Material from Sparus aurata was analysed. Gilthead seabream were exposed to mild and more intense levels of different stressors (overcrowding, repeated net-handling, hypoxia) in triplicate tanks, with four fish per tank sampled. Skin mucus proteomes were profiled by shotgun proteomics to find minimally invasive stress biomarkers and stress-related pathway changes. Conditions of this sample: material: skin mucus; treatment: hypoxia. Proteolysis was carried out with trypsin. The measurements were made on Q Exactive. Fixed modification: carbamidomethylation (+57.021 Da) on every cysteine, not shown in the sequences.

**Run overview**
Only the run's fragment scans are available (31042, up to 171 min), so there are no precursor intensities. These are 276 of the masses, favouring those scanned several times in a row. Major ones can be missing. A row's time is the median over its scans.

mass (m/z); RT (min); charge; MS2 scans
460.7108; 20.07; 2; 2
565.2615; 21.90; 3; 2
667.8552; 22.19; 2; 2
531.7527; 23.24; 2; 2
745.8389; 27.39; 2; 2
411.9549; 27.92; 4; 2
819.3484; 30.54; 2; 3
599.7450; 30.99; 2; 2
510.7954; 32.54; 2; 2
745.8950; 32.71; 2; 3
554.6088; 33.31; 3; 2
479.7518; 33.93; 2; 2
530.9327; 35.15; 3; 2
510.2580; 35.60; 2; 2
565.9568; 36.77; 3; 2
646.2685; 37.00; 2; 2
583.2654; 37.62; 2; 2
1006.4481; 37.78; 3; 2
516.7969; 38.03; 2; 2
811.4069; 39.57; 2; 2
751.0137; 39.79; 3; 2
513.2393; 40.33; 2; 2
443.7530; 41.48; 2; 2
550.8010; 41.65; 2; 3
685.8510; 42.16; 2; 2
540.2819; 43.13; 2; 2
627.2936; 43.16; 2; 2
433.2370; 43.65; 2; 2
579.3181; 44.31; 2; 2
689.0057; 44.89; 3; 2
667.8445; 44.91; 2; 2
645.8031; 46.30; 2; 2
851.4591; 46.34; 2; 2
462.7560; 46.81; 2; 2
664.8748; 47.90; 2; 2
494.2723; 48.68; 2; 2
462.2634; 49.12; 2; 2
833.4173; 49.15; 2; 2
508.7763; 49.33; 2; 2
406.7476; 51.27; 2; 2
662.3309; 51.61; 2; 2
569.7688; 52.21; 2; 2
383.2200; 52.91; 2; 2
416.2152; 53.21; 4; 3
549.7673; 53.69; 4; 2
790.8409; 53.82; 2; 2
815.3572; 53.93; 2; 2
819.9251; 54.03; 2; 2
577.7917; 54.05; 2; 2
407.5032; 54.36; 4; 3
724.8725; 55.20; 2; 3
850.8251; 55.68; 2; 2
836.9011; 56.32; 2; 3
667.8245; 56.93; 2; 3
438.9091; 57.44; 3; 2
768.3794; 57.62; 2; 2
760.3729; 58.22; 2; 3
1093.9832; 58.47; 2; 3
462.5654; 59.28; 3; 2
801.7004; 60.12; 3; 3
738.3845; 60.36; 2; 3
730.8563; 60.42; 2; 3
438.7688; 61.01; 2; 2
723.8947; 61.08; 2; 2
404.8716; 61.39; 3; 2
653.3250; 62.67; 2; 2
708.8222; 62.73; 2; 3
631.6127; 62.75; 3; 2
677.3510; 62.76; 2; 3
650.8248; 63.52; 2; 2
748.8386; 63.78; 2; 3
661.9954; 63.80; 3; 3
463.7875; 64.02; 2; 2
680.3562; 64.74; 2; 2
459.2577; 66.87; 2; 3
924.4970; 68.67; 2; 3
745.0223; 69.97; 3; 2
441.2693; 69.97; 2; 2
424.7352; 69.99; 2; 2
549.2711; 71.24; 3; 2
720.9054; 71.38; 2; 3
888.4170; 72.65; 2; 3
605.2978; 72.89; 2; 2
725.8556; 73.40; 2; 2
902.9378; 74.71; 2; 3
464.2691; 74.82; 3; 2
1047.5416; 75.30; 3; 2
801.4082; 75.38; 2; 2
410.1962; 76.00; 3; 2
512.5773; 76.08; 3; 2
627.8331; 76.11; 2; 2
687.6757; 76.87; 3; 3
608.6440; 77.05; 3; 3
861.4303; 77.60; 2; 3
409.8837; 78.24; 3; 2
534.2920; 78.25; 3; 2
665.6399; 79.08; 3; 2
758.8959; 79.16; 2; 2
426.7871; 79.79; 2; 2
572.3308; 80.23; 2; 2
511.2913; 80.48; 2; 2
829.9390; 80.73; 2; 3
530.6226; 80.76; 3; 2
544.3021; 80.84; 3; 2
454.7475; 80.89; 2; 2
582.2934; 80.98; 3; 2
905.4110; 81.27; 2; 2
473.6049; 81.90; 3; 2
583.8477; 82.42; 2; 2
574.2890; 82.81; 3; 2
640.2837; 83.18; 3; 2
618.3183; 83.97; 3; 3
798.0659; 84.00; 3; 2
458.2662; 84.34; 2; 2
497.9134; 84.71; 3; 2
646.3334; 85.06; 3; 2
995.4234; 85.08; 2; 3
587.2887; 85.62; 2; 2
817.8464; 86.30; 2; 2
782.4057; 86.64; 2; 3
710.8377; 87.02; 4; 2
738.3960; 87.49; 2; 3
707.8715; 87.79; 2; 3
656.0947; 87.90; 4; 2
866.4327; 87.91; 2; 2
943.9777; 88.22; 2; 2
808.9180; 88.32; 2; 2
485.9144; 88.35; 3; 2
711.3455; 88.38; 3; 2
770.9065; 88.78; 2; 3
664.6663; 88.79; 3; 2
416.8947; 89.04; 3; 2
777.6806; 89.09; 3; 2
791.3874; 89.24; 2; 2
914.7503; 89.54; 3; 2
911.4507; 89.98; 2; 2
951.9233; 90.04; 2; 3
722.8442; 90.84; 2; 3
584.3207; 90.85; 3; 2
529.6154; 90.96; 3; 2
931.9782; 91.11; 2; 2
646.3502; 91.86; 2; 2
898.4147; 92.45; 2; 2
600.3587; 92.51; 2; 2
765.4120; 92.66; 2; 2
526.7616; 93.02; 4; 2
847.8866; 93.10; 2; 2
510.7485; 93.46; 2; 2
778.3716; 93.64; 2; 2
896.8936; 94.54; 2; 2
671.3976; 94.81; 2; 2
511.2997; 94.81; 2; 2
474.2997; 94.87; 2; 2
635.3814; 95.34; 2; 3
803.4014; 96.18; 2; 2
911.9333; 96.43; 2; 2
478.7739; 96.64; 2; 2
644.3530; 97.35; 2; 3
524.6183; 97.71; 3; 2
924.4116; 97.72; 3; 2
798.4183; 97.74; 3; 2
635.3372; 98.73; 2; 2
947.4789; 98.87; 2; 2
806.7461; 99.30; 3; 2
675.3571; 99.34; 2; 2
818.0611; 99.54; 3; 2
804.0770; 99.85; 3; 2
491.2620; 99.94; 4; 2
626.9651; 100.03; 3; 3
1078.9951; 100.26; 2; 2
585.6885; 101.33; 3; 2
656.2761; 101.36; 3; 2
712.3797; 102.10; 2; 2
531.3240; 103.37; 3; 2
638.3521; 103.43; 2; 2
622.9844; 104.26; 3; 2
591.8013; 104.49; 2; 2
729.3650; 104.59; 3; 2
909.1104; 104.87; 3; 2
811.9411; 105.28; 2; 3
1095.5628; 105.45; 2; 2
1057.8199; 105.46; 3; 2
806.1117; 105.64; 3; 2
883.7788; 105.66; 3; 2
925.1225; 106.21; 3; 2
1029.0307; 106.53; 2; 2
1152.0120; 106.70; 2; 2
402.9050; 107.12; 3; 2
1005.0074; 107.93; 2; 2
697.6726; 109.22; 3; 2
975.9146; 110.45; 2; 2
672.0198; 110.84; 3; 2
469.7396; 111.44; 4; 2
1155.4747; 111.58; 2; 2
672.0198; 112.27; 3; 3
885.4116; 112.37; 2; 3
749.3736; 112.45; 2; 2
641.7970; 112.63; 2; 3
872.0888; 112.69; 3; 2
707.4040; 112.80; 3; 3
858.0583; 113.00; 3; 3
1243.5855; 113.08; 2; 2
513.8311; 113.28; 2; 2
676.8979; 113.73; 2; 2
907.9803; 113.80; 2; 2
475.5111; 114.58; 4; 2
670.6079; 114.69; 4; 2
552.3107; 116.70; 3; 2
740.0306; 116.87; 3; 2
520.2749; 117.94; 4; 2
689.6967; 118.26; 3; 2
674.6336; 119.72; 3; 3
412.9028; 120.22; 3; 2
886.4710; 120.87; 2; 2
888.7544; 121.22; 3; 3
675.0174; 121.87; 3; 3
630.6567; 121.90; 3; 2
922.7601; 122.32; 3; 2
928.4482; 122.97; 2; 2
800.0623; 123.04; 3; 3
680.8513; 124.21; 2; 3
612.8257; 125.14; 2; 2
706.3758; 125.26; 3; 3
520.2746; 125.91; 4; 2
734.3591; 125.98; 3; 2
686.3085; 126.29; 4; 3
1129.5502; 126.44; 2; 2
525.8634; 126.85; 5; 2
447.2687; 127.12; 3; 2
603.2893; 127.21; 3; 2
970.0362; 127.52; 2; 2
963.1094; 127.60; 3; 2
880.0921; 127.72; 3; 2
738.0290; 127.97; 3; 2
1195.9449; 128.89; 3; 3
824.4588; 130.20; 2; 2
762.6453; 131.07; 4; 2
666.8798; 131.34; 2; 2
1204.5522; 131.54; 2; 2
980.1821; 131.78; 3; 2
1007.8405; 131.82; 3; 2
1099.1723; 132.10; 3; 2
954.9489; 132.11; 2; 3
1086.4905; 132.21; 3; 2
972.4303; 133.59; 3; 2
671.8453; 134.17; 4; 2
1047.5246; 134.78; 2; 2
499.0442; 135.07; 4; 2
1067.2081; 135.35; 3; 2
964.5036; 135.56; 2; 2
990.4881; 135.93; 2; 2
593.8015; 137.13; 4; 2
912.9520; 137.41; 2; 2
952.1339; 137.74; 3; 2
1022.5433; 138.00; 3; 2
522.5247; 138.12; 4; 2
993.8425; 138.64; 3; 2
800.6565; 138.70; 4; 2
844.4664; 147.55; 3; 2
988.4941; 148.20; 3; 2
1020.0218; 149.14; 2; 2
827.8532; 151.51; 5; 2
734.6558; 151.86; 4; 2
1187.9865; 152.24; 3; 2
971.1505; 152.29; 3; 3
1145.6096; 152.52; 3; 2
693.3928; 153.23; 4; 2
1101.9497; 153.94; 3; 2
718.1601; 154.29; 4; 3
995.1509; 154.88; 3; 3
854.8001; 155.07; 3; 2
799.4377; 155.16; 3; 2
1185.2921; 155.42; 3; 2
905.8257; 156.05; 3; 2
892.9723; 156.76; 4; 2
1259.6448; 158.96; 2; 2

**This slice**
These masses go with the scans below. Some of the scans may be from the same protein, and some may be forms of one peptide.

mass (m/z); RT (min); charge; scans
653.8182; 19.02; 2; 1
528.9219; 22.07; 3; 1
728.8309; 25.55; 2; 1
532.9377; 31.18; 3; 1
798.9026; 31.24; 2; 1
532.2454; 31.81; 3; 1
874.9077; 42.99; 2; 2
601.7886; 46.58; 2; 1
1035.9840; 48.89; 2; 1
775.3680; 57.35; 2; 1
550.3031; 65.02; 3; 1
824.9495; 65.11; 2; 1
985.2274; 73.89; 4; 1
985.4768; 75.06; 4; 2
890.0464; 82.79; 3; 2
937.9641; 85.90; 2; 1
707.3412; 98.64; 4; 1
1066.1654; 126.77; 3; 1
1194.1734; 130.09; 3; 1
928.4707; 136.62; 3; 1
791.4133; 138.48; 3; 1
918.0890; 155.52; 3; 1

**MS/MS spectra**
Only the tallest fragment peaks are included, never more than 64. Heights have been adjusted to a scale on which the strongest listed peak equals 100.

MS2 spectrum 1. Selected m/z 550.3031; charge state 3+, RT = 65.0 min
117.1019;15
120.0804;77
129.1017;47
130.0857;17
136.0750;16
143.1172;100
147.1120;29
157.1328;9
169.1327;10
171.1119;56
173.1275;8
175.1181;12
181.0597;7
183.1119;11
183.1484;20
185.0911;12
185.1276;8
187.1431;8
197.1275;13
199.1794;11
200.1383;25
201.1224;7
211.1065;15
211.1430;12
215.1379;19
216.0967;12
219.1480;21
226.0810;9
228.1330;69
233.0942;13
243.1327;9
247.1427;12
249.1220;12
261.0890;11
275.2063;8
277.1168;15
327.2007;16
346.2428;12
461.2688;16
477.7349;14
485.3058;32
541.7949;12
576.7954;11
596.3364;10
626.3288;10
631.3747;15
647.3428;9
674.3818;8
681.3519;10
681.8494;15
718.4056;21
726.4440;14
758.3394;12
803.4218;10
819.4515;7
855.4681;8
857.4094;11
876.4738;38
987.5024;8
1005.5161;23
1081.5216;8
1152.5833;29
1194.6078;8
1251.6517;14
Proposed peptide: AVVQVFEGTSGIDAKK (near certain, 99%)
From: Vacuolar proton pump subunit B (atp6v1ba, A0A671UXZ1)
Fragment annotation:
- F immonium, 120.0804
- y1-H2O, 129.1017
- y1-NH3, 130.0857
- a2, 143.1172
- y1, 147.1120
- b2, 171.1119
- int. AK, 200.1383
- int. VF-CO, 219.1480
- int. VQ, 228.1330
- int. VF, 247.1427
- int. FE-CO, 249.1220
- y2, 275.2063
- int. FE, 277.1168
- int. VVQ, 327.2007
- y3, 346.2428
- y4, 461.2688
- y11 2+, 576.7954
- y12 2+, 626.3288
- y6, 631.3747
- y13-H2O 2+, 681.3519
- y13-NH3 2+, 681.8494
- y7, 718.4056
- y8, 819.4515
- y9, 876.4738
- y10-H2O, 987.5024
- y10, 1005.5161
- y11, 1152.5833
- y12, 1251.6517

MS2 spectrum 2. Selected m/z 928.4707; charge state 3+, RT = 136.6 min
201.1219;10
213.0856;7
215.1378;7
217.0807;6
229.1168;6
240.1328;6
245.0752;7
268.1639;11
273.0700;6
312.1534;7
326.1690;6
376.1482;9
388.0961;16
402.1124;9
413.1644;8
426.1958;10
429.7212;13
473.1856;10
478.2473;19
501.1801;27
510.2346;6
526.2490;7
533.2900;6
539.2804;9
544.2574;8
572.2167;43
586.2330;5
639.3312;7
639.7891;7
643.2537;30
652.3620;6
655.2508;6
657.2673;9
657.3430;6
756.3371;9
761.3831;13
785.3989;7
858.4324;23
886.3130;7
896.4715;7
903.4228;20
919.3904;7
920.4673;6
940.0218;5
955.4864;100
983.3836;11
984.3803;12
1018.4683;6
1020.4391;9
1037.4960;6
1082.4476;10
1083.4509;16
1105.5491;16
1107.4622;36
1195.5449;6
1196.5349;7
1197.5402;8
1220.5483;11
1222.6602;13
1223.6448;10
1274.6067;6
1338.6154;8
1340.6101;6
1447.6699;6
Proposed peptide: ETEALLQSMGITSEAPAVPPPMSPTTK (very likely, 90%)
From: a variant or close relative of Dynein cytoplasmic 1 intermediate chain 2 (DYNC1I2, A0A671YPM8)
Fragment annotation:
- b2-H2O, 213.0856
- int. APA, 240.1328
- int. PAV, 268.1639
- b4-H2O, 413.1644
- y8 2+, 429.7212
- y9 2+, 478.2473
- int. PPPMS, 510.2346
- b5-H2O, 526.2490
- y5, 533.2900
- b5, 544.2574
- b6-H2O, 639.3312
- b6, 657.3430
- y7, 761.3831
- b7, 785.3989
- y8, 858.4324
- y9, 955.4864

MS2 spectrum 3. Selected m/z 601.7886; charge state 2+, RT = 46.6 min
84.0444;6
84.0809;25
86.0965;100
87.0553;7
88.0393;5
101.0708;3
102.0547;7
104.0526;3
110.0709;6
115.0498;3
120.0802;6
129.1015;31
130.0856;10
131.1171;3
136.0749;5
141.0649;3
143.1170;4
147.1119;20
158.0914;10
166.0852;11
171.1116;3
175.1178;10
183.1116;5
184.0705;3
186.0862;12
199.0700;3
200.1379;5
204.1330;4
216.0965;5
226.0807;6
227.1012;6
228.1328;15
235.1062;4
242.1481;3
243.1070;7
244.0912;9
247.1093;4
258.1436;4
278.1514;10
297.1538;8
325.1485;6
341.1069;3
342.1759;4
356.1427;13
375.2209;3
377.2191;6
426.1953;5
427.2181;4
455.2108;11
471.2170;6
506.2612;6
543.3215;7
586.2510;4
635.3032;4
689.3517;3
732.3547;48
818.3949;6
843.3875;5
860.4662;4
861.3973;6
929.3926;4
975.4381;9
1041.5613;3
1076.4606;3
Proposed peptide: GGLNEPEEVMK (near certain, 99%)
From: Coatomer subunit beta' (LOC115572341, A0A671W6E6)
Fragment annotation:
- E-H2O immonium, 84.0444
- K-NH3 immonium, 84.0809
- L/I immonium, 86.0965
- a2, 87.0553
- E immonium, 102.0547
- M immonium, 104.0526
- b2, 115.0498
- y1-H2O, 129.1015
- y1-NH3, 130.0856
- int. GL-CO, 143.1170
- y1, 147.1119
- int. GL, 171.1116
- a3, 200.1379
- int. NE-CO, 216.0965
- int. NE-H2O, 226.0807
- int. EP, 227.1012
- b3, 228.1328
- int. NE, 244.0912
- y2, 278.1514
- b4-NH3, 325.1485
- b4, 342.1759
- int. EPE, 356.1427
- y3, 377.2191
- int. PEEV, 455.2108
- b5, 471.2170
- y4, 506.2612
- int. PEEVM, 586.2510
- y5, 635.3032
- y6, 732.3547
- y7-H2O, 843.3875
- y7, 861.3973
- y8, 975.4381

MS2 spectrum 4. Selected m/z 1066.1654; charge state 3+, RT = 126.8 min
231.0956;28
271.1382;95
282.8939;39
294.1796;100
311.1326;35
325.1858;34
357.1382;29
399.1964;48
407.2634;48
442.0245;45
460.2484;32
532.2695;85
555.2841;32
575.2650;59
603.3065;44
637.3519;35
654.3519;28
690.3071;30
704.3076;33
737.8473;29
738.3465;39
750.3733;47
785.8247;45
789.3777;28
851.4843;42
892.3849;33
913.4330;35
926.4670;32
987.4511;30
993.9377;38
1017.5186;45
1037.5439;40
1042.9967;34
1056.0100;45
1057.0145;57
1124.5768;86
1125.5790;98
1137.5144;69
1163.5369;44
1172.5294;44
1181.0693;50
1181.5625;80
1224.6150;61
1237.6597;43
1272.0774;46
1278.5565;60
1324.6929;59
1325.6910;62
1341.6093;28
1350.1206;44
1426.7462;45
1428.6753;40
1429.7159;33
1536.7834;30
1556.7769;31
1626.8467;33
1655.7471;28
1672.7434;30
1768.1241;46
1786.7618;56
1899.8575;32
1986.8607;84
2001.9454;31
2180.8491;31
Proposed peptide: AAQAGVGVGDWVVSIDNANAEDMTHVEAQNK (very likely, 90%)
From: PDZ and LIM domain protein 7 (PDLIM7, A0A671UTD6)
Fragment annotation:
- b3, 271.1382
- b5, 399.1964
- y4, 460.2484
- b7, 555.2841
- b8, 654.3519
- y8, 926.4670
- y18 2+, 993.9377
- y10, 1172.5294
- y23 2+, 1272.0774
- y25-NH3 2+, 1341.6093
- y25 2+, 1350.1206
- y16, 1786.7618
- y17, 1899.8575
- y18, 1986.8607

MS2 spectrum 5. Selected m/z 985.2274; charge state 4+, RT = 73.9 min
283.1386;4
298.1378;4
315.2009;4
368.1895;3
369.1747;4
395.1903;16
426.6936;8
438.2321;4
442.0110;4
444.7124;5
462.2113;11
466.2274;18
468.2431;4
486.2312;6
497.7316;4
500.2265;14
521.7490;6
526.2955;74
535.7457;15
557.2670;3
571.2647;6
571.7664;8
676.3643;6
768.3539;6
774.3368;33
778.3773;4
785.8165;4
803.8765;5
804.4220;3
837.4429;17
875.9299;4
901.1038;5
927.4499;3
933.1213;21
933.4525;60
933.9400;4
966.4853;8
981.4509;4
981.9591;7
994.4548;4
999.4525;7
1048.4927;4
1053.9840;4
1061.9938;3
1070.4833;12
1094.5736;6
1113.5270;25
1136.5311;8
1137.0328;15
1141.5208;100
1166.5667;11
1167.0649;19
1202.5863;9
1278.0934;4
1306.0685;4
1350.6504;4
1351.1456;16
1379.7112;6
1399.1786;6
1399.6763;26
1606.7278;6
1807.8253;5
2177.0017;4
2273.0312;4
Proposed peptide: FPEREDPQAAPPAEAPIQENGEANGEVKEPVDPNAPK (very likely, 90%)
From: Vigilin (HDLBP, A0A671VJ82)
Fragment annotation:
- int. PNA, 283.1386
- int. PAE, 298.1378
- y3, 315.2009
- int. PQAA, 368.1895
- int. PAEA, 369.1747
- int. PPAE, 395.1903
- int. PPAEA, 466.2274
- int. PIQE, 468.2431
- b8 2+, 500.2265
- y5, 526.2955
- b9 2+, 535.7457
- b10 2+, 571.2647
- b10 2+ 13C, 571.7664
- b14 2+, 768.3539
- b6, 774.3368
- b15 2+, 803.8765
- y8, 837.4429
- y17 2+, 875.9299
- y27 3+, 933.1213
- y27 3+ 13C, 933.4525
- y9, 966.4853
- b8, 999.4525
- b9, 1070.4833
- y10, 1094.5736
- a10, 1113.5270
- b10, 1141.5208
- y22 2+, 1166.5667
- y22 2+ 13C, 1167.0649
- y26 2+, 1350.6504
- y13, 1379.7112
- y27 2+, 1399.1786
- b15, 1606.7278

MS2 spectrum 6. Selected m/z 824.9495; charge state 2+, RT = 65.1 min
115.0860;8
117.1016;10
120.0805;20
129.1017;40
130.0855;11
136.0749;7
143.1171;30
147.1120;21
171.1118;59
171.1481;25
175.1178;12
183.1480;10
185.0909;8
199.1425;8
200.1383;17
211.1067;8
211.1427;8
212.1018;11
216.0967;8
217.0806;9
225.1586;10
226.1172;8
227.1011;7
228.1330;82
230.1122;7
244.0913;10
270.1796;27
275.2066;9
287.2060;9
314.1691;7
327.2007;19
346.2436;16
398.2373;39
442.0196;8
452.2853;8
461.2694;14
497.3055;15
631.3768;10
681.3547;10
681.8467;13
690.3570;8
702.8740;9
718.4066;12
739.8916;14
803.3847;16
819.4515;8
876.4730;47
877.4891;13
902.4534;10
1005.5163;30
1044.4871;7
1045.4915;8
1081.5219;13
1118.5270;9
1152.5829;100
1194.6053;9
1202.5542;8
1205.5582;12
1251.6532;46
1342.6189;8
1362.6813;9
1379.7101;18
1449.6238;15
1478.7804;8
The same neutral mass as scan 1, at another charge and at about the same time. Recurring here: that scan's y4, y6, y7, y8, y9, y10, y11 and y12.
Proposed peptide: AVVQVFEGTSGIDAKK (near certain, 99%)
From: Vacuolar proton pump subunit B (atp6v1ba, A0A671UXZ1)
Fragment annotation:
- F immonium, 120.0805
- y1-H2O, 129.1017
- y1-NH3, 130.0855
- a2, 143.1171
- y1, 147.1120
- b2, 171.1118
- int. VV-CO, 171.1481
- int. VV, 199.1425
- int. AK, 200.1383
- int. VQ, 228.1330
- b3, 270.1796
- y2, 275.2066
- int. VVQ, 327.2007
- y3, 346.2436
- b4, 398.2373
- y4, 461.2694
- b5, 497.3055
- y6, 631.3768
- y13-H2O 2+, 681.3547
- y13-NH3 2+, 681.8467
- y13 2+, 690.3570
- y7, 718.4066
- y14 2+, 739.8916
- y8, 819.4515
- y9, 876.4730
- y10, 1005.5163
- y11, 1152.5829
- y12, 1251.6532
- y13-NH3, 1362.6813
- y13, 1379.7101
- y14, 1478.7804

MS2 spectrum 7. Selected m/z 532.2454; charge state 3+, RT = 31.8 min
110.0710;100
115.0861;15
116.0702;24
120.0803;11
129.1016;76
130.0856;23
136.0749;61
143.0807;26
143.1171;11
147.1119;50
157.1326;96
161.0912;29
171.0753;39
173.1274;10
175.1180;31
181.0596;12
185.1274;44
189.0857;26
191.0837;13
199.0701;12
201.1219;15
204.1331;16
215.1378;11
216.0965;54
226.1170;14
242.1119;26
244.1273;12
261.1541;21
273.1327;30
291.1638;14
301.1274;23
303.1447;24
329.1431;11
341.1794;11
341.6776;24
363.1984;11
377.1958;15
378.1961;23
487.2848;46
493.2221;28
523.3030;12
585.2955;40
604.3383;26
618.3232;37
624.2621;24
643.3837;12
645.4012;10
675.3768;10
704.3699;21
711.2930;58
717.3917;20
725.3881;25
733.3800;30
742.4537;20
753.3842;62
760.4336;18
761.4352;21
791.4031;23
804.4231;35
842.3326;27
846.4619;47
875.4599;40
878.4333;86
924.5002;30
Proposed peptide: LGREEPAMSMDSSGK (near certain, 99%)
From: Coatomer subunit beta' (LOC115572341, A0A671W6E6)
Fragment annotation:
- y1-H2O, 129.1016
- y1-NH3, 130.0856
- a2, 143.1171
- y1, 147.1119
- y2, 204.1331
- y3, 291.1638
- b6 2+, 341.6776
- b7 2+, 377.1958
- y4, 378.1961
- y5, 493.2221
- b5, 585.2955
- y6, 624.2621
- y7, 711.2930
- a7, 725.3881
- b7, 753.3842
- y8, 842.3326

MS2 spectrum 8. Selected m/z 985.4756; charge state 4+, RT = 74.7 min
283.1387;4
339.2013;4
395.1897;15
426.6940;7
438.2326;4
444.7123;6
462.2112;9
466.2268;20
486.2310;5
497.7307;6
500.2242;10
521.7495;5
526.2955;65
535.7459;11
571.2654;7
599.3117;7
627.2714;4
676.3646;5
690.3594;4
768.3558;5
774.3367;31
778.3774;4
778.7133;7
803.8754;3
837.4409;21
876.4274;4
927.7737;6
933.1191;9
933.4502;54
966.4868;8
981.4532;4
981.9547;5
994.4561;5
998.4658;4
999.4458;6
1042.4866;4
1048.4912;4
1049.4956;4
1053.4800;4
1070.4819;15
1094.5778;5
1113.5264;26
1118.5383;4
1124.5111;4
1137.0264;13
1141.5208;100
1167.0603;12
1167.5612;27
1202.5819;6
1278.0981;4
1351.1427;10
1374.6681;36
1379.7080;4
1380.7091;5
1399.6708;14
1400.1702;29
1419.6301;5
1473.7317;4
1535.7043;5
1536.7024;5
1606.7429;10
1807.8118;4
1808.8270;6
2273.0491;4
Compared with scan 5, the neutral mass is about 0.99 Da heavier. Recurring here: scan 5's b14 2+, b15, b15 2+, y5, y8, y9, y10 and y13. Shifted by that mass, divided by the ion's charge: scan 5's y17 2+ to 876.4274, y22 2+ to 1167.0603, y26 2+ to 1351.1427, y27 2+ to 1399.6708.
Proposed peptide: FPEREDPQAAPPAEAPIQENGEAN[+0.9840]GEVKEPVDPNAPK (likely, 70%) / FPEREDPQAAPPAEAPIQEN[+0.9840]GEANGEVKEPVDPNAPK (long shot, 15%)
The peaks do not settle the modification site.
From: Vigilin (HDLBP, A0A671VJ82)
Fragment annotation, taking the likeliest candidate:
- int. PNA, 283.1387
- int. PIQ, 339.2013
- int. PPAE, 395.1897
- int. PPAEA, 466.2268
- b8 2+, 500.2242
- y5, 526.2955
- b9 2+, 535.7459
- b10 2+, 571.2654
- int. PERED, 627.2714
- y13 2+, 690.3594
- b14 2+, 768.3558
- b6, 774.3367
- y22 3+, 778.3774
- y22 3+ 13C, 778.7133
- b15 2+, 803.8754
- y8, 837.4409
- y17 2+, 876.4274
- y18 2+, 933.4502
- y9, 966.4868
- b8, 999.4458
- a9, 1042.4866
- y20-NH3 2+, 1053.4800
- b9, 1070.4819
- y10, 1094.5778
- a10, 1113.5264
- y21 2+, 1118.5383
- b10, 1141.5208
- y22 2+, 1167.0603
- y22 2+ 13C, 1167.5612
- y23 2+, 1202.5819
- y26 2+, 1351.1427
- y13, 1379.7080
- y13 13C, 1380.7091
- y27 2+, 1399.6708
- y27 2+ 13C, 1400.1702
- b14, 1535.7043
- b14 13C, 1536.7024
- b15, 1606.7429

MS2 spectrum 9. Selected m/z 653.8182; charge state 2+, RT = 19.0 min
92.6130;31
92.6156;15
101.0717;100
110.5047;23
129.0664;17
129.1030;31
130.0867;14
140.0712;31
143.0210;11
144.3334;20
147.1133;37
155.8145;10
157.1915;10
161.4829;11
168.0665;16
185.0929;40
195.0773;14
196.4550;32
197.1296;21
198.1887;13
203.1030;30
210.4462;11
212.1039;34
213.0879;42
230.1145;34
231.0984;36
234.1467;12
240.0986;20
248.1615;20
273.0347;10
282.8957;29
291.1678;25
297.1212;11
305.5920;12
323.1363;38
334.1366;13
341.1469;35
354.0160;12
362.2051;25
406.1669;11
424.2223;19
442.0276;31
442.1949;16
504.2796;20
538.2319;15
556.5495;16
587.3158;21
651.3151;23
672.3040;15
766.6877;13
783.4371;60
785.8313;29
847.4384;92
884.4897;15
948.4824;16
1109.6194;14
Proposed peptide: ETQTPVM[+15.9949]TQQK (near certain, 99%)
From: Dynein cytoplasmic 1 intermediate chain 2 (DYNC1I2, A0A671YPM8)
Fragment annotation:
- Q immonium, 101.0717
- y1-H2O, 129.1030
- y1-NH3, 130.0867
- y1, 147.1133
- a2, 203.1030
- b2-H2O, 213.0879
- b2, 231.0984
- b3-H2O, 341.1469
- y7 2+, 424.2223
- b4-H2O, 442.1949
- y4, 504.2796
- y5-CH4SO, 587.3158
- y5, 651.3151
- y7-CH4SO, 783.4371
- y7, 847.4384
- y8-CH4SO, 884.4897
- y8, 948.4824

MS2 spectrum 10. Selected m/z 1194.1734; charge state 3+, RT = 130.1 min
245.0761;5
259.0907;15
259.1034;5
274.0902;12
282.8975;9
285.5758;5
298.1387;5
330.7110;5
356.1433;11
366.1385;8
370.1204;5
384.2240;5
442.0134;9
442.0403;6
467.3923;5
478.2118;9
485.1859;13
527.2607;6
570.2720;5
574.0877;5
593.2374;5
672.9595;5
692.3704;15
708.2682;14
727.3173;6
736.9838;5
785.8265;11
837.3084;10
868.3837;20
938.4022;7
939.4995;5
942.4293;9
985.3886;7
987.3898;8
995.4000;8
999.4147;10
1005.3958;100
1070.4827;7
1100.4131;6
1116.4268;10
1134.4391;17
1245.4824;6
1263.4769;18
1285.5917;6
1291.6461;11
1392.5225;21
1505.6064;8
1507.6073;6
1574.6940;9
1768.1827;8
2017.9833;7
Proposed peptide: unassigned

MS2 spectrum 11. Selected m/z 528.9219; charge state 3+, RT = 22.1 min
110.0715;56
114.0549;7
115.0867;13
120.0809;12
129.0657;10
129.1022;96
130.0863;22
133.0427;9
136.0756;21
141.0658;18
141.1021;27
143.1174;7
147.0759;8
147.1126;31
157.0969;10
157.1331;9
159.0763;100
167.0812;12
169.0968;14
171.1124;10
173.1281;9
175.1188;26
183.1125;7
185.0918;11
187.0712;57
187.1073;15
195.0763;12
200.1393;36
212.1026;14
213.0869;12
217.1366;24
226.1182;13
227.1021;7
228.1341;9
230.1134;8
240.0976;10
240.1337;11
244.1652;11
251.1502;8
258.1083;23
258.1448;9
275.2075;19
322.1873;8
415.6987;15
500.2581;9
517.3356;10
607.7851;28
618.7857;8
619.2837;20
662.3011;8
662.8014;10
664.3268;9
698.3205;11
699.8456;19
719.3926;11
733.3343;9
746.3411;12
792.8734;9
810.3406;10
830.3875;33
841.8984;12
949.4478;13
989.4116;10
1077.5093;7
Proposed peptide: DAALHQDDSDLEKK (near certain, 99%)
From: Dynein cytoplasmic 1 intermediate chain 2 (DYNC1I2, A0A671YPM8)
Fragment annotation:
- H immonium, 110.0715
- y1-H2O, 129.1022
- y1-NH3, 130.0863
- y1, 147.1126
- a2, 159.0763
- b2, 187.0712
- a3, 230.1134
- b3-H2O, 240.0976
- int. EK-H2O, 240.1337
- int. LH, 251.1502
- b3, 258.1083
- int. EK, 258.1448
- y2, 275.2075
- int. ALH, 322.1873
- y4, 517.3356
- y10 2+, 607.7851
- b6-NH3, 619.2837
- y11 2+, 664.3268
- y12 2+, 699.8456
- y6, 719.3926
- precursor 2+, 792.8734
- y8, 949.4478
- y9, 1077.5093

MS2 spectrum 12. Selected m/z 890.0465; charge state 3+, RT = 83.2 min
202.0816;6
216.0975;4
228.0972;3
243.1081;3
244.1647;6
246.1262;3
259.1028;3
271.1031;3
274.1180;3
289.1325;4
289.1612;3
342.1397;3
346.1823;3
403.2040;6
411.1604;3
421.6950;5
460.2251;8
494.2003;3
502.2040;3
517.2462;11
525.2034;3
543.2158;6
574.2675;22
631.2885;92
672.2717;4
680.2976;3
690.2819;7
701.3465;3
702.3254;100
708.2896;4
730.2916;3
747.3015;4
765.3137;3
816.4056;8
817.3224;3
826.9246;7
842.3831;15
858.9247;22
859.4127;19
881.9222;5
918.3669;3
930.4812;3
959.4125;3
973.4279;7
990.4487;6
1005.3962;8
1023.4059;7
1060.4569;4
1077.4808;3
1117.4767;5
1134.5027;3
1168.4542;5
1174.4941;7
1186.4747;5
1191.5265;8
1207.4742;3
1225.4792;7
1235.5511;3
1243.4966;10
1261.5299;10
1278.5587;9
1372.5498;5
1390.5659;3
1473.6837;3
Proposed peptide: not identified

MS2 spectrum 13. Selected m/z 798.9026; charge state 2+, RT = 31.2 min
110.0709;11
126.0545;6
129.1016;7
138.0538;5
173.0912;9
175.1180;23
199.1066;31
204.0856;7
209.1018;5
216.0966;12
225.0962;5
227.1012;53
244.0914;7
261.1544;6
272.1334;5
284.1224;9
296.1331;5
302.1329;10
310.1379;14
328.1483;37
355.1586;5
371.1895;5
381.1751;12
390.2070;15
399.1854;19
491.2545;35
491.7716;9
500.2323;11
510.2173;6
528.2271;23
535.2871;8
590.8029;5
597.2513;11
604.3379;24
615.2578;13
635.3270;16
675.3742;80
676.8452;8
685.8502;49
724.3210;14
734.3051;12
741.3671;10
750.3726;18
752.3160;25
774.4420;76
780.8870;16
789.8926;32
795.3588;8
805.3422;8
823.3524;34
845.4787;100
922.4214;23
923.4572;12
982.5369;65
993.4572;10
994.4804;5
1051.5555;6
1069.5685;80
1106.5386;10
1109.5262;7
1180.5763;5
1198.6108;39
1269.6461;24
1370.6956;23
Proposed peptide: PETAESHAVALTTNR (near certain, 99%)
From: Bryoporin-like (LOC115571286, A0A671XID9)
Fragment annotation:
- H immonium, 110.0709
- int. TA, 173.0912
- y1, 175.1180
- a2, 199.1066
- int. HA, 209.1018
- int. TN, 216.0966
- int. SH, 225.0962
- b2, 227.1012
- y2-NH3, 272.1334
- int. ETA-H2O, 284.1224
- int. SHA, 296.1331
- int. ETA, 302.1329
- b3-H2O, 310.1379
- b3, 328.1483
- a4, 371.1895
- b4-H2O, 381.1751
- y3, 390.2070
- b4, 399.1854
- y4, 491.2545
- y9 2+, 491.7716
- a5, 500.2323
- b5-H2O, 510.2173
- b5, 528.2271
- y10 2+, 535.2871
- y11-H2O 2+, 590.8029
- b6-H2O, 597.2513
- y5, 604.3379
- b6, 615.2578
- y12 2+, 635.3270
- y6, 675.3742
- y13-H2O 2+, 676.8452
- y13 2+, 685.8502
- a7, 724.3210
- b7-H2O, 734.3051
- y14-H2O 2+, 741.3671
- y14 2+, 750.3726
- b7, 752.3160
- y7, 774.4420
- precursor-H2O 2+, 789.8926
- a8, 795.3588
- b8-H2O, 805.3422
- b8, 823.3524
- y8, 845.4787
- b9, 922.4214
- y9, 982.5369
- b10, 993.4572
- y10-H2O, 1051.5555
- y10, 1069.5685
- b11, 1106.5386
- y11, 1198.6108
- y12, 1269.6461
- y13, 1370.6956

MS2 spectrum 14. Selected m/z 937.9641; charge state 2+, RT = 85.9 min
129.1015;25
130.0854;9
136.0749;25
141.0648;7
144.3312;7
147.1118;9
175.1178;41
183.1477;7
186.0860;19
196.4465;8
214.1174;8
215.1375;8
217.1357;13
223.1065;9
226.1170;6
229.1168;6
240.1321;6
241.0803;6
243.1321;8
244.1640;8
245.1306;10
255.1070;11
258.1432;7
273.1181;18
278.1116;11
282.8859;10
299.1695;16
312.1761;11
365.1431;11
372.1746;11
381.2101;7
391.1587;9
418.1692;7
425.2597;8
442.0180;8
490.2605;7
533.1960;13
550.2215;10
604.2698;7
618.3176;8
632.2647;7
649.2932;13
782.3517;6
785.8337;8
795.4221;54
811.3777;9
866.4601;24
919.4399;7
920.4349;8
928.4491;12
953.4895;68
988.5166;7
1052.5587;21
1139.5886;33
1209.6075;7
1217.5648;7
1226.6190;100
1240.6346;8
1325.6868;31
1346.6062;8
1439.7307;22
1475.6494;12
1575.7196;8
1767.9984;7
Proposed peptide: ANSYNVSSVSAPSWLHR (near certain, 99%)
From: Vigilin (HDLBP, A0A671VJ82)
Fragment annotation:
- Y immonium, 136.0749
- y1, 175.1178
- b2, 186.0860
- int. NV, 214.1174
- int. VSA-H2O, 240.1321
- b3-H2O, 255.1070
- int. VSA, 258.1432
- b3, 273.1181
- int. YN, 278.1116
- y2, 312.1761
- int. NSY, 365.1431
- b4-H2O, 418.1692
- y3, 425.2597
- b5-NH3, 533.1960
- b5, 550.2215
- b6-NH3, 632.2647
- b6, 649.2932
- y6, 795.4221
- y7, 866.4601
- y8, 953.4895
- y9, 1052.5587
- y10, 1139.5886
- y11, 1226.6190
- y12, 1325.6868
- y13, 1439.7307

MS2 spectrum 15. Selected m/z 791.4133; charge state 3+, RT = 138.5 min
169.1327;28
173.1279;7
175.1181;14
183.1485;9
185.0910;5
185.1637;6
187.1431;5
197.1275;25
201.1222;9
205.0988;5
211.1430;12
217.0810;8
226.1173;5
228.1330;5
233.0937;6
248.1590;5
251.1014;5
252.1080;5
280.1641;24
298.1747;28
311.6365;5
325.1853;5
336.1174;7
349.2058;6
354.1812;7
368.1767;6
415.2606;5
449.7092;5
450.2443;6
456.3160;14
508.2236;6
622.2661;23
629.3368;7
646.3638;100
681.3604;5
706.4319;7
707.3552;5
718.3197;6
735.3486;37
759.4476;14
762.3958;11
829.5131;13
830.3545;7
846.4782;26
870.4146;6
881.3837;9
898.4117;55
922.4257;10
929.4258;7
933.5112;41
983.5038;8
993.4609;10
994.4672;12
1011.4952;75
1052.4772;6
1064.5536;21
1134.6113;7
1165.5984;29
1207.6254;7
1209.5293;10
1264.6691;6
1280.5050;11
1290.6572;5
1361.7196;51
Proposed peptide: HNGAQNLYIPVTMSSIPVFQR (near certain, 99%)
From: Neutral alpha-glucosidase AB (GANAB, A0A671WPC5)
Fragment annotation:
- int. PV-CO, 169.1327
- int. VT-CO, 173.1279
- y1, 175.1181
- int. IP-CO, 183.1485
- int. PV, 197.1275
- int. VT, 201.1222
- int. TM-CO, 205.0988
- int. IP, 211.1430
- int. NL, 228.1330
- int. TM, 233.0937
- b2, 252.1080
- int. PVT-H2O, 280.1641
- int. PVT, 298.1747
- b6 2+, 311.6365
- b7 2+, 368.1767
- b8 2+, 449.7092
- y3, 450.2443
- b5, 508.2236
- b6, 622.2661
- y5-NH3, 629.3368
- y5, 646.3638
- y12 2+, 681.3604
- a7, 707.3552
- b7-NH3, 718.3197
- b7, 735.3486
- y6, 759.4476
- y7, 846.4782
- a8, 870.4146
- b8-NH3, 881.3837
- b8, 898.4117
- y8, 933.5112
- a9, 983.5038
- b9-NH3, 994.4672
- b9, 1011.4952
- y9, 1064.5536
- y10, 1165.5984
- b11, 1207.6254
- y11, 1264.6691
- b12-H2O, 1290.6572
- y12, 1361.7196

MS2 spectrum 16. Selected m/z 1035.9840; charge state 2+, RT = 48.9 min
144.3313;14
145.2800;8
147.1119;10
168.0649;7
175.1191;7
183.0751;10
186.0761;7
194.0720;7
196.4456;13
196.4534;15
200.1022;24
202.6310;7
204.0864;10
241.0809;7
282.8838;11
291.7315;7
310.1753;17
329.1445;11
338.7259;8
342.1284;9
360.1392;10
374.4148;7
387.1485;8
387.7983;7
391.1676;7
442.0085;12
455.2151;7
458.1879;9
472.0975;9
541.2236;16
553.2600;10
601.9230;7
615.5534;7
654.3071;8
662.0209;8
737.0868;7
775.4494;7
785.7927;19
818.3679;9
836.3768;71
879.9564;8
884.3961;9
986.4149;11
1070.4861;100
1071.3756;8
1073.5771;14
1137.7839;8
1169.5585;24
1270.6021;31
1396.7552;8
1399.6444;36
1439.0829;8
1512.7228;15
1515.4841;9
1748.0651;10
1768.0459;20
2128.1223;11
Proposed peptide: AQEETIETVPHPADQDYK (near certain, 99%)
From: Poly [ADP-ribose] polymerase (PARP3, A0A671UE98)
Fragment annotation:
- y1, 147.1119
- b2-NH3, 183.0751
- b2, 200.1022
- y2, 310.1753
- b3, 329.1445
- int. EET-H2O, 342.1284
- int. EET, 360.1392
- int. QEE, 387.1485
- b4, 458.1879
- b5-H2O, 541.2236
- y4, 553.2600
- b6-H2O, 654.3071
- y7-H2O, 818.3679
- y7, 836.3768
- b8-H2O, 884.3961
- y9, 1070.4861
- y10, 1169.5585
- y11, 1270.6021
- y12, 1399.6444
- y13, 1512.7228

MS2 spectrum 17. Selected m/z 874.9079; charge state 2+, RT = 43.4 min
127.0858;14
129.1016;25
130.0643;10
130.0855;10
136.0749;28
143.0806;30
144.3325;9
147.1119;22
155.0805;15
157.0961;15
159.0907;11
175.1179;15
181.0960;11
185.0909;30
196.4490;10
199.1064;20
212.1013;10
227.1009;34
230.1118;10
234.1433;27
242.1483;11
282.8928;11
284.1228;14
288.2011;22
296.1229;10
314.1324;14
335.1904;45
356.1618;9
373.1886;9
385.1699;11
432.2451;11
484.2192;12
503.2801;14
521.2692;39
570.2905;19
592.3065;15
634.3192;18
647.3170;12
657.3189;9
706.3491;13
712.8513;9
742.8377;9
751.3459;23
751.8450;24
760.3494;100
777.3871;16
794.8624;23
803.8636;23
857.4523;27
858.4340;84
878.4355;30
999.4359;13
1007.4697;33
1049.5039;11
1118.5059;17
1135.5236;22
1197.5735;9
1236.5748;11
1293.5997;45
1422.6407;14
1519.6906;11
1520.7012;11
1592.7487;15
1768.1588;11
Proposed peptide: AASPEGTQETANAWTSK (near certain, 99%)
From: Vigilin (HDLBP, A0A671VJ82)
Fragment annotation:
- y1-H2O, 129.1016
- y1-NH3, 130.0855
- b2, 143.0806
- y1, 147.1119
- int. SP-CO, 157.0961
- W immonium, 159.0907
- int. SP, 185.0909
- int. PE-CO, 199.1064
- b3-H2O, 212.1013
- int. PE, 227.1009
- b3, 230.1118
- y2, 234.1433
- int. PEG, 284.1228
- int. SPE-H2O, 296.1229
- int. SPE, 314.1324
- y3, 335.1904
- int. ASPE, 385.1699
- y4, 521.2692
- y5, 592.3065
- y6, 706.3491
- y14-H2O 2+, 751.3459
- y14-NH3 2+, 751.8450
- y14 2+, 760.3494
- y7, 777.3871
- y15-H2O 2+, 794.8624
- y15 2+, 803.8636
- y8, 878.4355
- y9, 1007.4697
- y10-NH3, 1118.5059
- y10, 1135.5236
- y11, 1236.5748
- y12, 1293.5997
- y13, 1422.6407
- y14, 1519.6906
- y14 13C, 1520.7012

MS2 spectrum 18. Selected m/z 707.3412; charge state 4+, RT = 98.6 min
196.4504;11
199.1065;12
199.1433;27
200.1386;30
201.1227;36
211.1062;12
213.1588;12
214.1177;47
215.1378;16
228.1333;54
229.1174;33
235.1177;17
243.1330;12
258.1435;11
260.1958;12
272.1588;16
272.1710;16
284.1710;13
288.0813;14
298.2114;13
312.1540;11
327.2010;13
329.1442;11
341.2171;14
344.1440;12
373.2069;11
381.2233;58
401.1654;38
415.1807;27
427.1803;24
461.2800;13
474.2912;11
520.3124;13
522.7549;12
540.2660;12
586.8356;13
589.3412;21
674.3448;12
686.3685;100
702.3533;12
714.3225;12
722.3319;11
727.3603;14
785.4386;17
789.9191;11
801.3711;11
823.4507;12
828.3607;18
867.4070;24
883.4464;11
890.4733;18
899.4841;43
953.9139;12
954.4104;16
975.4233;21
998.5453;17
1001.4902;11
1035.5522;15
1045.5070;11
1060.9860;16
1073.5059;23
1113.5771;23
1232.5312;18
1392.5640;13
Proposed peptide: VQISAAHTDEDIDHCVDAFIQTGRK (very likely, 90%)
From: 2-amino-3-ketobutyrate coenzyme A ligase, mitochondrial (GCAT, A0A671YMF8)
Fragment annotation:
- a2, 200.1386
- b2-NH3, 211.1062
- b2, 228.1333
- b3, 341.2171
- y4, 461.2800
- y5, 589.3412
- b17 2+, 953.9139
- b17 2+ 13C, 954.4104
- y9, 1035.5522
Apparently also in the isolation window: NVIDGDLCEQFNSMDPHK (3+), giving b2 214.1177, y2 284.1710, b3 327.2010, y3 381.2233, y6 714.3225, b7 727.3603, y7 828.3607, y10 1232.5312, y11 1392.5640

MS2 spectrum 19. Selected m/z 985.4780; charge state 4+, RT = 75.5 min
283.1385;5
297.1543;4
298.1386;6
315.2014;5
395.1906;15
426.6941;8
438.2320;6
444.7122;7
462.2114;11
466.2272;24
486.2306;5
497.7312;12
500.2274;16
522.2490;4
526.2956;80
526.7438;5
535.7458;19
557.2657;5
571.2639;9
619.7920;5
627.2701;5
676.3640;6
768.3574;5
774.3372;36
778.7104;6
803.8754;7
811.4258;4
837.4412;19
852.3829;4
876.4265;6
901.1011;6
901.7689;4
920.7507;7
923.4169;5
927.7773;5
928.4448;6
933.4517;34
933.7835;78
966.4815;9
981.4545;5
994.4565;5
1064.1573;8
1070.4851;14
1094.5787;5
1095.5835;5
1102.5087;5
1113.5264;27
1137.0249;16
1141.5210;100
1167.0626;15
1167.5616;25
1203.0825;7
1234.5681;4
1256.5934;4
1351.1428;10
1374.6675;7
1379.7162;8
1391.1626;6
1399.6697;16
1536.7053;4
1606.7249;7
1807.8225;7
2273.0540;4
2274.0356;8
Compared with scan 5, the neutral mass is about 1.00 Da heavier. Shared peaks include scan 5's b14 2+, b15 2+, y3, y5, y8, y9, y10 and y13. Shifted by that mass, divided by the ion's charge: that scan's y17 2+ to 876.4265, y22 2+ to 1167.0626, y26 2+ to 1351.1428, y27 2+ to 1399.6697.
Proposed peptide: FPEREDPQAAPPAEAPIQENGEAN[+0.9840]GEVKEPVDPNAPK (likely, 70%) / FPEREDPQAAPPAEAPIQEN[+0.9840]GEANGEVKEPVDPNAPK (long shot, 15%)
The peaks do not settle the modification site.
From: Vigilin (HDLBP, A0A671VJ82)
Fragment annotation, taking the likeliest candidate:
- int. PNA, 283.1385
- int. PQA, 297.1543
- int. PAE, 298.1386
- y3, 315.2014
- int. PPAE, 395.1906
- int. PPAEA, 466.2272
- b8 2+, 500.2274
- y5, 526.2956
- b9-H2O 2+, 526.7438
- b9 2+, 535.7458
- b10 2+, 571.2639
- b11 2+, 619.7920
- int. PERED, 627.2701
- b14 2+, 768.3574
- b6, 774.3372
- b15 2+, 803.8754
- y8, 837.4412
- y17 2+, 876.4265
- y26 3+, 901.1011
- y9, 966.4815
- b9, 1070.4851
- y10, 1094.5787
- y10 13C, 1095.5835
- a10, 1113.5264
- b10, 1141.5210
- y22 2+, 1167.0626
- y22 2+ 13C, 1167.5616
- y26 2+, 1351.1428
- y13, 1379.7162
- y27-NH3 2+, 1391.1626
- y27 2+, 1399.6697

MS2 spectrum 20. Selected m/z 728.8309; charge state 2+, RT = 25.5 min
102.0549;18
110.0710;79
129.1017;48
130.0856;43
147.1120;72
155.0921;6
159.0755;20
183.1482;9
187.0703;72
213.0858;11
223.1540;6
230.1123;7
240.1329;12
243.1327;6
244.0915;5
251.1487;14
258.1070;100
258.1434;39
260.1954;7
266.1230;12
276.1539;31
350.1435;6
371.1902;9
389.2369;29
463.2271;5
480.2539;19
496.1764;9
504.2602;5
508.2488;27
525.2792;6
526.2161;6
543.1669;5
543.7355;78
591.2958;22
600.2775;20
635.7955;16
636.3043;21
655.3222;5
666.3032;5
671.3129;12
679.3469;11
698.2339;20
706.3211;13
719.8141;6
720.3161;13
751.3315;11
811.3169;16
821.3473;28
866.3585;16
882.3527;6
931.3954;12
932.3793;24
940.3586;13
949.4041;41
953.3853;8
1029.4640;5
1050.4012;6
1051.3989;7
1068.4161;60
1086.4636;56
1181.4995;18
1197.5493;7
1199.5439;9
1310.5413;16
Against scan 11, this peptide measures about 128.10 Da lighter. The peaks in common include that scan's b2, b3 and y1. Shifted by that mass, divided by the ion's charge: scan 11's y4 to 389.2369 (y3 here), y6 to 591.2958 (y5 here), y8 to 821.3473 (y7 here), y9 to 949.4041 (y8 here), y10 2+ to 543.7355 (y9 2+ here).
Proposed peptide: DAALHQDDSDLEK (near certain, 99%)
From: Dynein cytoplasmic 1 intermediate chain 2 (DYNC1I2, A0A671YPM8)
Fragment annotation:
- E immonium, 102.0549
- H immonium, 110.0710
- y1-H2O, 129.1017
- y1-NH3, 130.0856
- y1, 147.1120
- a2, 159.0755
- b2, 187.0703
- int. LH-CO, 223.1540
- a3, 230.1123
- int. LE, 243.1327
- int. QD, 244.0915
- int. LH, 251.1487
- b3, 258.1070
- y2-H2O, 258.1434
- int. HQ, 266.1230
- y2, 276.1539
- b4, 371.1902
- y3, 389.2369
- a5, 480.2539
- int. HQDD, 496.1764
- y4, 504.2602
- b5, 508.2488
- y9 2+, 543.7355
- y5, 591.2958
- y10 2+, 600.2775
- y11 2+, 635.7955
- b6, 636.3043
- y12 2+, 671.3129
- y6, 706.3211
- precursor-NH3 2+, 720.3161
- b7, 751.3315
- y7, 821.3473
- b8, 866.3585
- y8-H2O, 931.3954
- y8-NH3, 932.3793
- y8, 949.4041
- b9, 953.3853
- b10-H2O, 1050.4012
- b10-NH3, 1051.3989
- b10, 1068.4161
- y9, 1086.4636
- b11, 1181.4995
- y10, 1199.5439
- b12, 1310.5413

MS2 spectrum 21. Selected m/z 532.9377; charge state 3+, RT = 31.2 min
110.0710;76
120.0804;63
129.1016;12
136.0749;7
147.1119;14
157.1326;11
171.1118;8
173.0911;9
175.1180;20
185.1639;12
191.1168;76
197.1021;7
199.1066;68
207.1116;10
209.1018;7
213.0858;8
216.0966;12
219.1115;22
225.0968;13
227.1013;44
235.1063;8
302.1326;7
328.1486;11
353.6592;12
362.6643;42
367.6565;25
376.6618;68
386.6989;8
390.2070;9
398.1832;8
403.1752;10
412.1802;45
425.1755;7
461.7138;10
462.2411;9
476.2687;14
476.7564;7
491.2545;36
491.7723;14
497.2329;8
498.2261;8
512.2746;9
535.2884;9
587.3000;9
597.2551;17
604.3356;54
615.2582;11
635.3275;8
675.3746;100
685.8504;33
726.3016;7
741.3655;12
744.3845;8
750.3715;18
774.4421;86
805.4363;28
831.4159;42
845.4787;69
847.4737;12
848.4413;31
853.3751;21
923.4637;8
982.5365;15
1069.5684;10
Same neutral mass as scan 13, at another charge and at about the same time. The peaks in common include scan 13's y8, y9, y9 2+, y10, y10 2+, y12 2+, y13 2+ and y14 2+.
Proposed peptide: PETAESHAVALTTNR (near certain, 99%)
From: Bryoporin-like (LOC115571286, A0A671XID9)
Fragment annotation:
- H immonium, 110.0710
- int. AV, 171.1118
- int. TA, 173.0911
- y1, 175.1180
- int. SH-CO, 197.1021
- a2, 199.1066
- int. HA, 209.1018
- int. TN, 216.0966
- int. SH, 225.0968
- b2, 227.1013
- int. ETA, 302.1326
- b3, 328.1486
- b7-H2O 2+, 367.6565
- b7 2+, 376.6618
- y3, 390.2070
- b8-H2O 2+, 403.1752
- b8 2+, 412.1802
- int. AESH, 425.1755
- b9 2+, 461.7138
- y4, 491.2545
- y9 2+, 491.7723
- b10 2+, 497.2329
- y10 2+, 535.2884
- y5, 604.3356
- b6, 615.2582
- y12 2+, 635.3275
- y6, 675.3746
- y13 2+, 685.8504
- y14-H2O 2+, 741.3655
- y14 2+, 750.3715
- y7, 774.4421
- y8, 845.4787
- y9, 982.5365
- y10, 1069.5684

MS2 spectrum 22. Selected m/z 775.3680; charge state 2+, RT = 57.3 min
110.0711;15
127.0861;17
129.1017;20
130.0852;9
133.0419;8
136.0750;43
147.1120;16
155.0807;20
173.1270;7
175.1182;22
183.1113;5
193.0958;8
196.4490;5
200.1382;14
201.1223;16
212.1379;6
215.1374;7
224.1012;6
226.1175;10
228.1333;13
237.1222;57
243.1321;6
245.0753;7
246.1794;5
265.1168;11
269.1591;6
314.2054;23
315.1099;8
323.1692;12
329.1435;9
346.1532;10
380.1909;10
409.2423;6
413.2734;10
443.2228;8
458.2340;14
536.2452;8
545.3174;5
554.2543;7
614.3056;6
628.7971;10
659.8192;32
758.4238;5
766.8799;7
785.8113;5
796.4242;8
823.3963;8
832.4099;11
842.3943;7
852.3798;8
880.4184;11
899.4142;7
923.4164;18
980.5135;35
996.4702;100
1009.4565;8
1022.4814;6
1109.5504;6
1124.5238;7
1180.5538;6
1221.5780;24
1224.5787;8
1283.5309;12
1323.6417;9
Proposed peptide: SSGPPQPGPMGPMGPR (near certain, 99%)
From: Collagen, type I, alpha 1b (COL1A1, A0A671YFV1)
Fragment annotation:
- y1, 175.1182
- int. PPQ, 323.1692
- b4, 329.1435
- int. GPPQ, 380.1909
- b6-H2O, 536.2452
- b6, 554.2543
- y6, 614.3056
- y13 2+, 659.8192
- y8, 842.3943
- y9, 899.4142
- y10, 996.4702
- y11, 1124.5238
- y12, 1221.5780
Apparently also in the isolation window: LEEGTVAAQDEFSR (2+), giving b2 243.1321, y7 852.3798, y8 923.4164, y9 1022.4814, y11 1180.5538

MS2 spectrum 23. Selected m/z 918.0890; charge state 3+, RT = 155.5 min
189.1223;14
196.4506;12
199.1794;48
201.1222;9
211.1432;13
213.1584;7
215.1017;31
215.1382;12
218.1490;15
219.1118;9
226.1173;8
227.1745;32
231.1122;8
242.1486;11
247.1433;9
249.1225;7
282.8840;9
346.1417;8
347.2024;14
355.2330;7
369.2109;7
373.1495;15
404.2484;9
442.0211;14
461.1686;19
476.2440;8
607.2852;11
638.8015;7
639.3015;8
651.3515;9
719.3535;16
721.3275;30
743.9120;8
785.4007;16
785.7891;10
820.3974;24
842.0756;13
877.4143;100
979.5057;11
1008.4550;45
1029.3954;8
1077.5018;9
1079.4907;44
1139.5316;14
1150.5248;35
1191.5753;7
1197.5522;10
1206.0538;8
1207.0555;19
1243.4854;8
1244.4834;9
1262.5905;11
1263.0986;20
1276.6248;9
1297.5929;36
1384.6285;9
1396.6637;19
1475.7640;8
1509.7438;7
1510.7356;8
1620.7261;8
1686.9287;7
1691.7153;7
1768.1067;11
Proposed peptide: DVMDYSAENFAIVFAAMGVNMETAR (near certain, 99%)
From: Vacuolar proton pump subunit B (atp6v1ba, A0A671UXZ1)
Fragment annotation:
- int. IV, 213.1584
- b2, 215.1017
- int. FA, 219.1118
- int. VF, 247.1433
- b3, 346.1417
- y3, 347.2024
- b4, 461.1686
- y4, 476.2440
- y5, 607.2852
- y6, 721.3275
- y7, 820.3974
- y8, 877.4143
- y9, 1008.4550
- y10, 1079.4907
- y11, 1150.5248
- b11, 1243.4854
- b11 13C, 1244.4834
- y12, 1297.5929
- y13, 1396.6637
- y14, 1509.7438
- y14 13C, 1510.7356
Apparently also in the isolation window: IIIGSLKEEFGEGTHCFIGEESVAK (3+), giving y2 218.1490, b2 227.1745, y4 404.2484, y7 719.3535, y9 979.5057, y10 1139.5316, y15 1620.7261

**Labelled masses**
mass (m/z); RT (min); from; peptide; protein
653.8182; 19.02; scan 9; ETQTPVM[+15.9949]TQQK; DYNC1I2
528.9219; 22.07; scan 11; DAALHQDDSDLEKK; DYNC1I2
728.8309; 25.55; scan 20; DAALHQDDSDLEK; DYNC1I2
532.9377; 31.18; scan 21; PETAESHAVALTTNR; Bryoporin-like (A0A671XID9)
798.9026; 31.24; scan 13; PETAESHAVALTTNR; Bryoporin-like (A0A671XID9)
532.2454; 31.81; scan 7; LGREEPAMSMDSSGK; Coatomer subunit beta' (A0A671W6E6)
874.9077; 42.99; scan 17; AASPEGTQETANAWTSK; HDLBP
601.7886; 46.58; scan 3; GGLNEPEEVMK; Coatomer subunit beta' (A0A671W6E6)
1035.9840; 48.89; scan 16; AQEETIETVPHPADQDYK; PARP3
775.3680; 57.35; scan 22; SSGPPQPGPMGPMGPR; COL1A1
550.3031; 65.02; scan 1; AVVQVFEGTSGIDAKK; atp6v1ba
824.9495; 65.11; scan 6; AVVQVFEGTSGIDAKK; atp6v1ba
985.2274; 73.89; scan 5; FPEREDPQAAPPAEAPIQENGEANGEVKEPVDPNAPK; HDLBP
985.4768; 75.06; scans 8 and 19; FPEREDPQAAPPAEAPIQENGEAN[+0.9840]GEVKEPVDPNAPK (site uncertain); HDLBP
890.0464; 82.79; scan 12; unknown; -
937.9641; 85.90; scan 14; ANSYNVSSVSAPSWLHR; HDLBP
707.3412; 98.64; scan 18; VQISAAHTDEDIDHCVDAFIQTGRK; GCAT
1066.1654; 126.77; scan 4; AAQAGVGVGDWVVSIDNANAEDMTHVEAQNK; PDLIM7
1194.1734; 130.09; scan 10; unknown; -
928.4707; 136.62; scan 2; ETEALLQSMGITSEAPAVPPPMSPTTK; a variant or close relative of DYNC1I2
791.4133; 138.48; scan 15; HNGAQNLYIPVTMSSIPVFQR; GANAB
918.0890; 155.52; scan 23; DVMDYSAENFAIVFAAMGVNMETAR; atp6v1ba

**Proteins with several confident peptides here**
- Scans 1, 6 and 23: 2 peptides of Vacuolar proton pump subunit B (atp6v1ba, A0A671UXZ1). These scans cover residues 85-100 and 209-233 of its 503 residues.
- Scans 2, 9, 11 and 20: 4 peptides of Dynein cytoplasmic 1 intermediate chain 2 (DYNC1I2, A0A671YPM8) or of its close relatives.
- Scans 3 and 7: 2 peptides of Coatomer subunit beta' (LOC115572341, A0A671W6E6). These scans cover residues 299-313 and 846-856 of its 1227 residues.
- Scans 5, 8, 14, 17 and 19: 3 peptides of Vigilin (HDLBP, A0A671VJ82). These scans cover residues 55-71, 365-381 and 913-949 of its 1274 residues.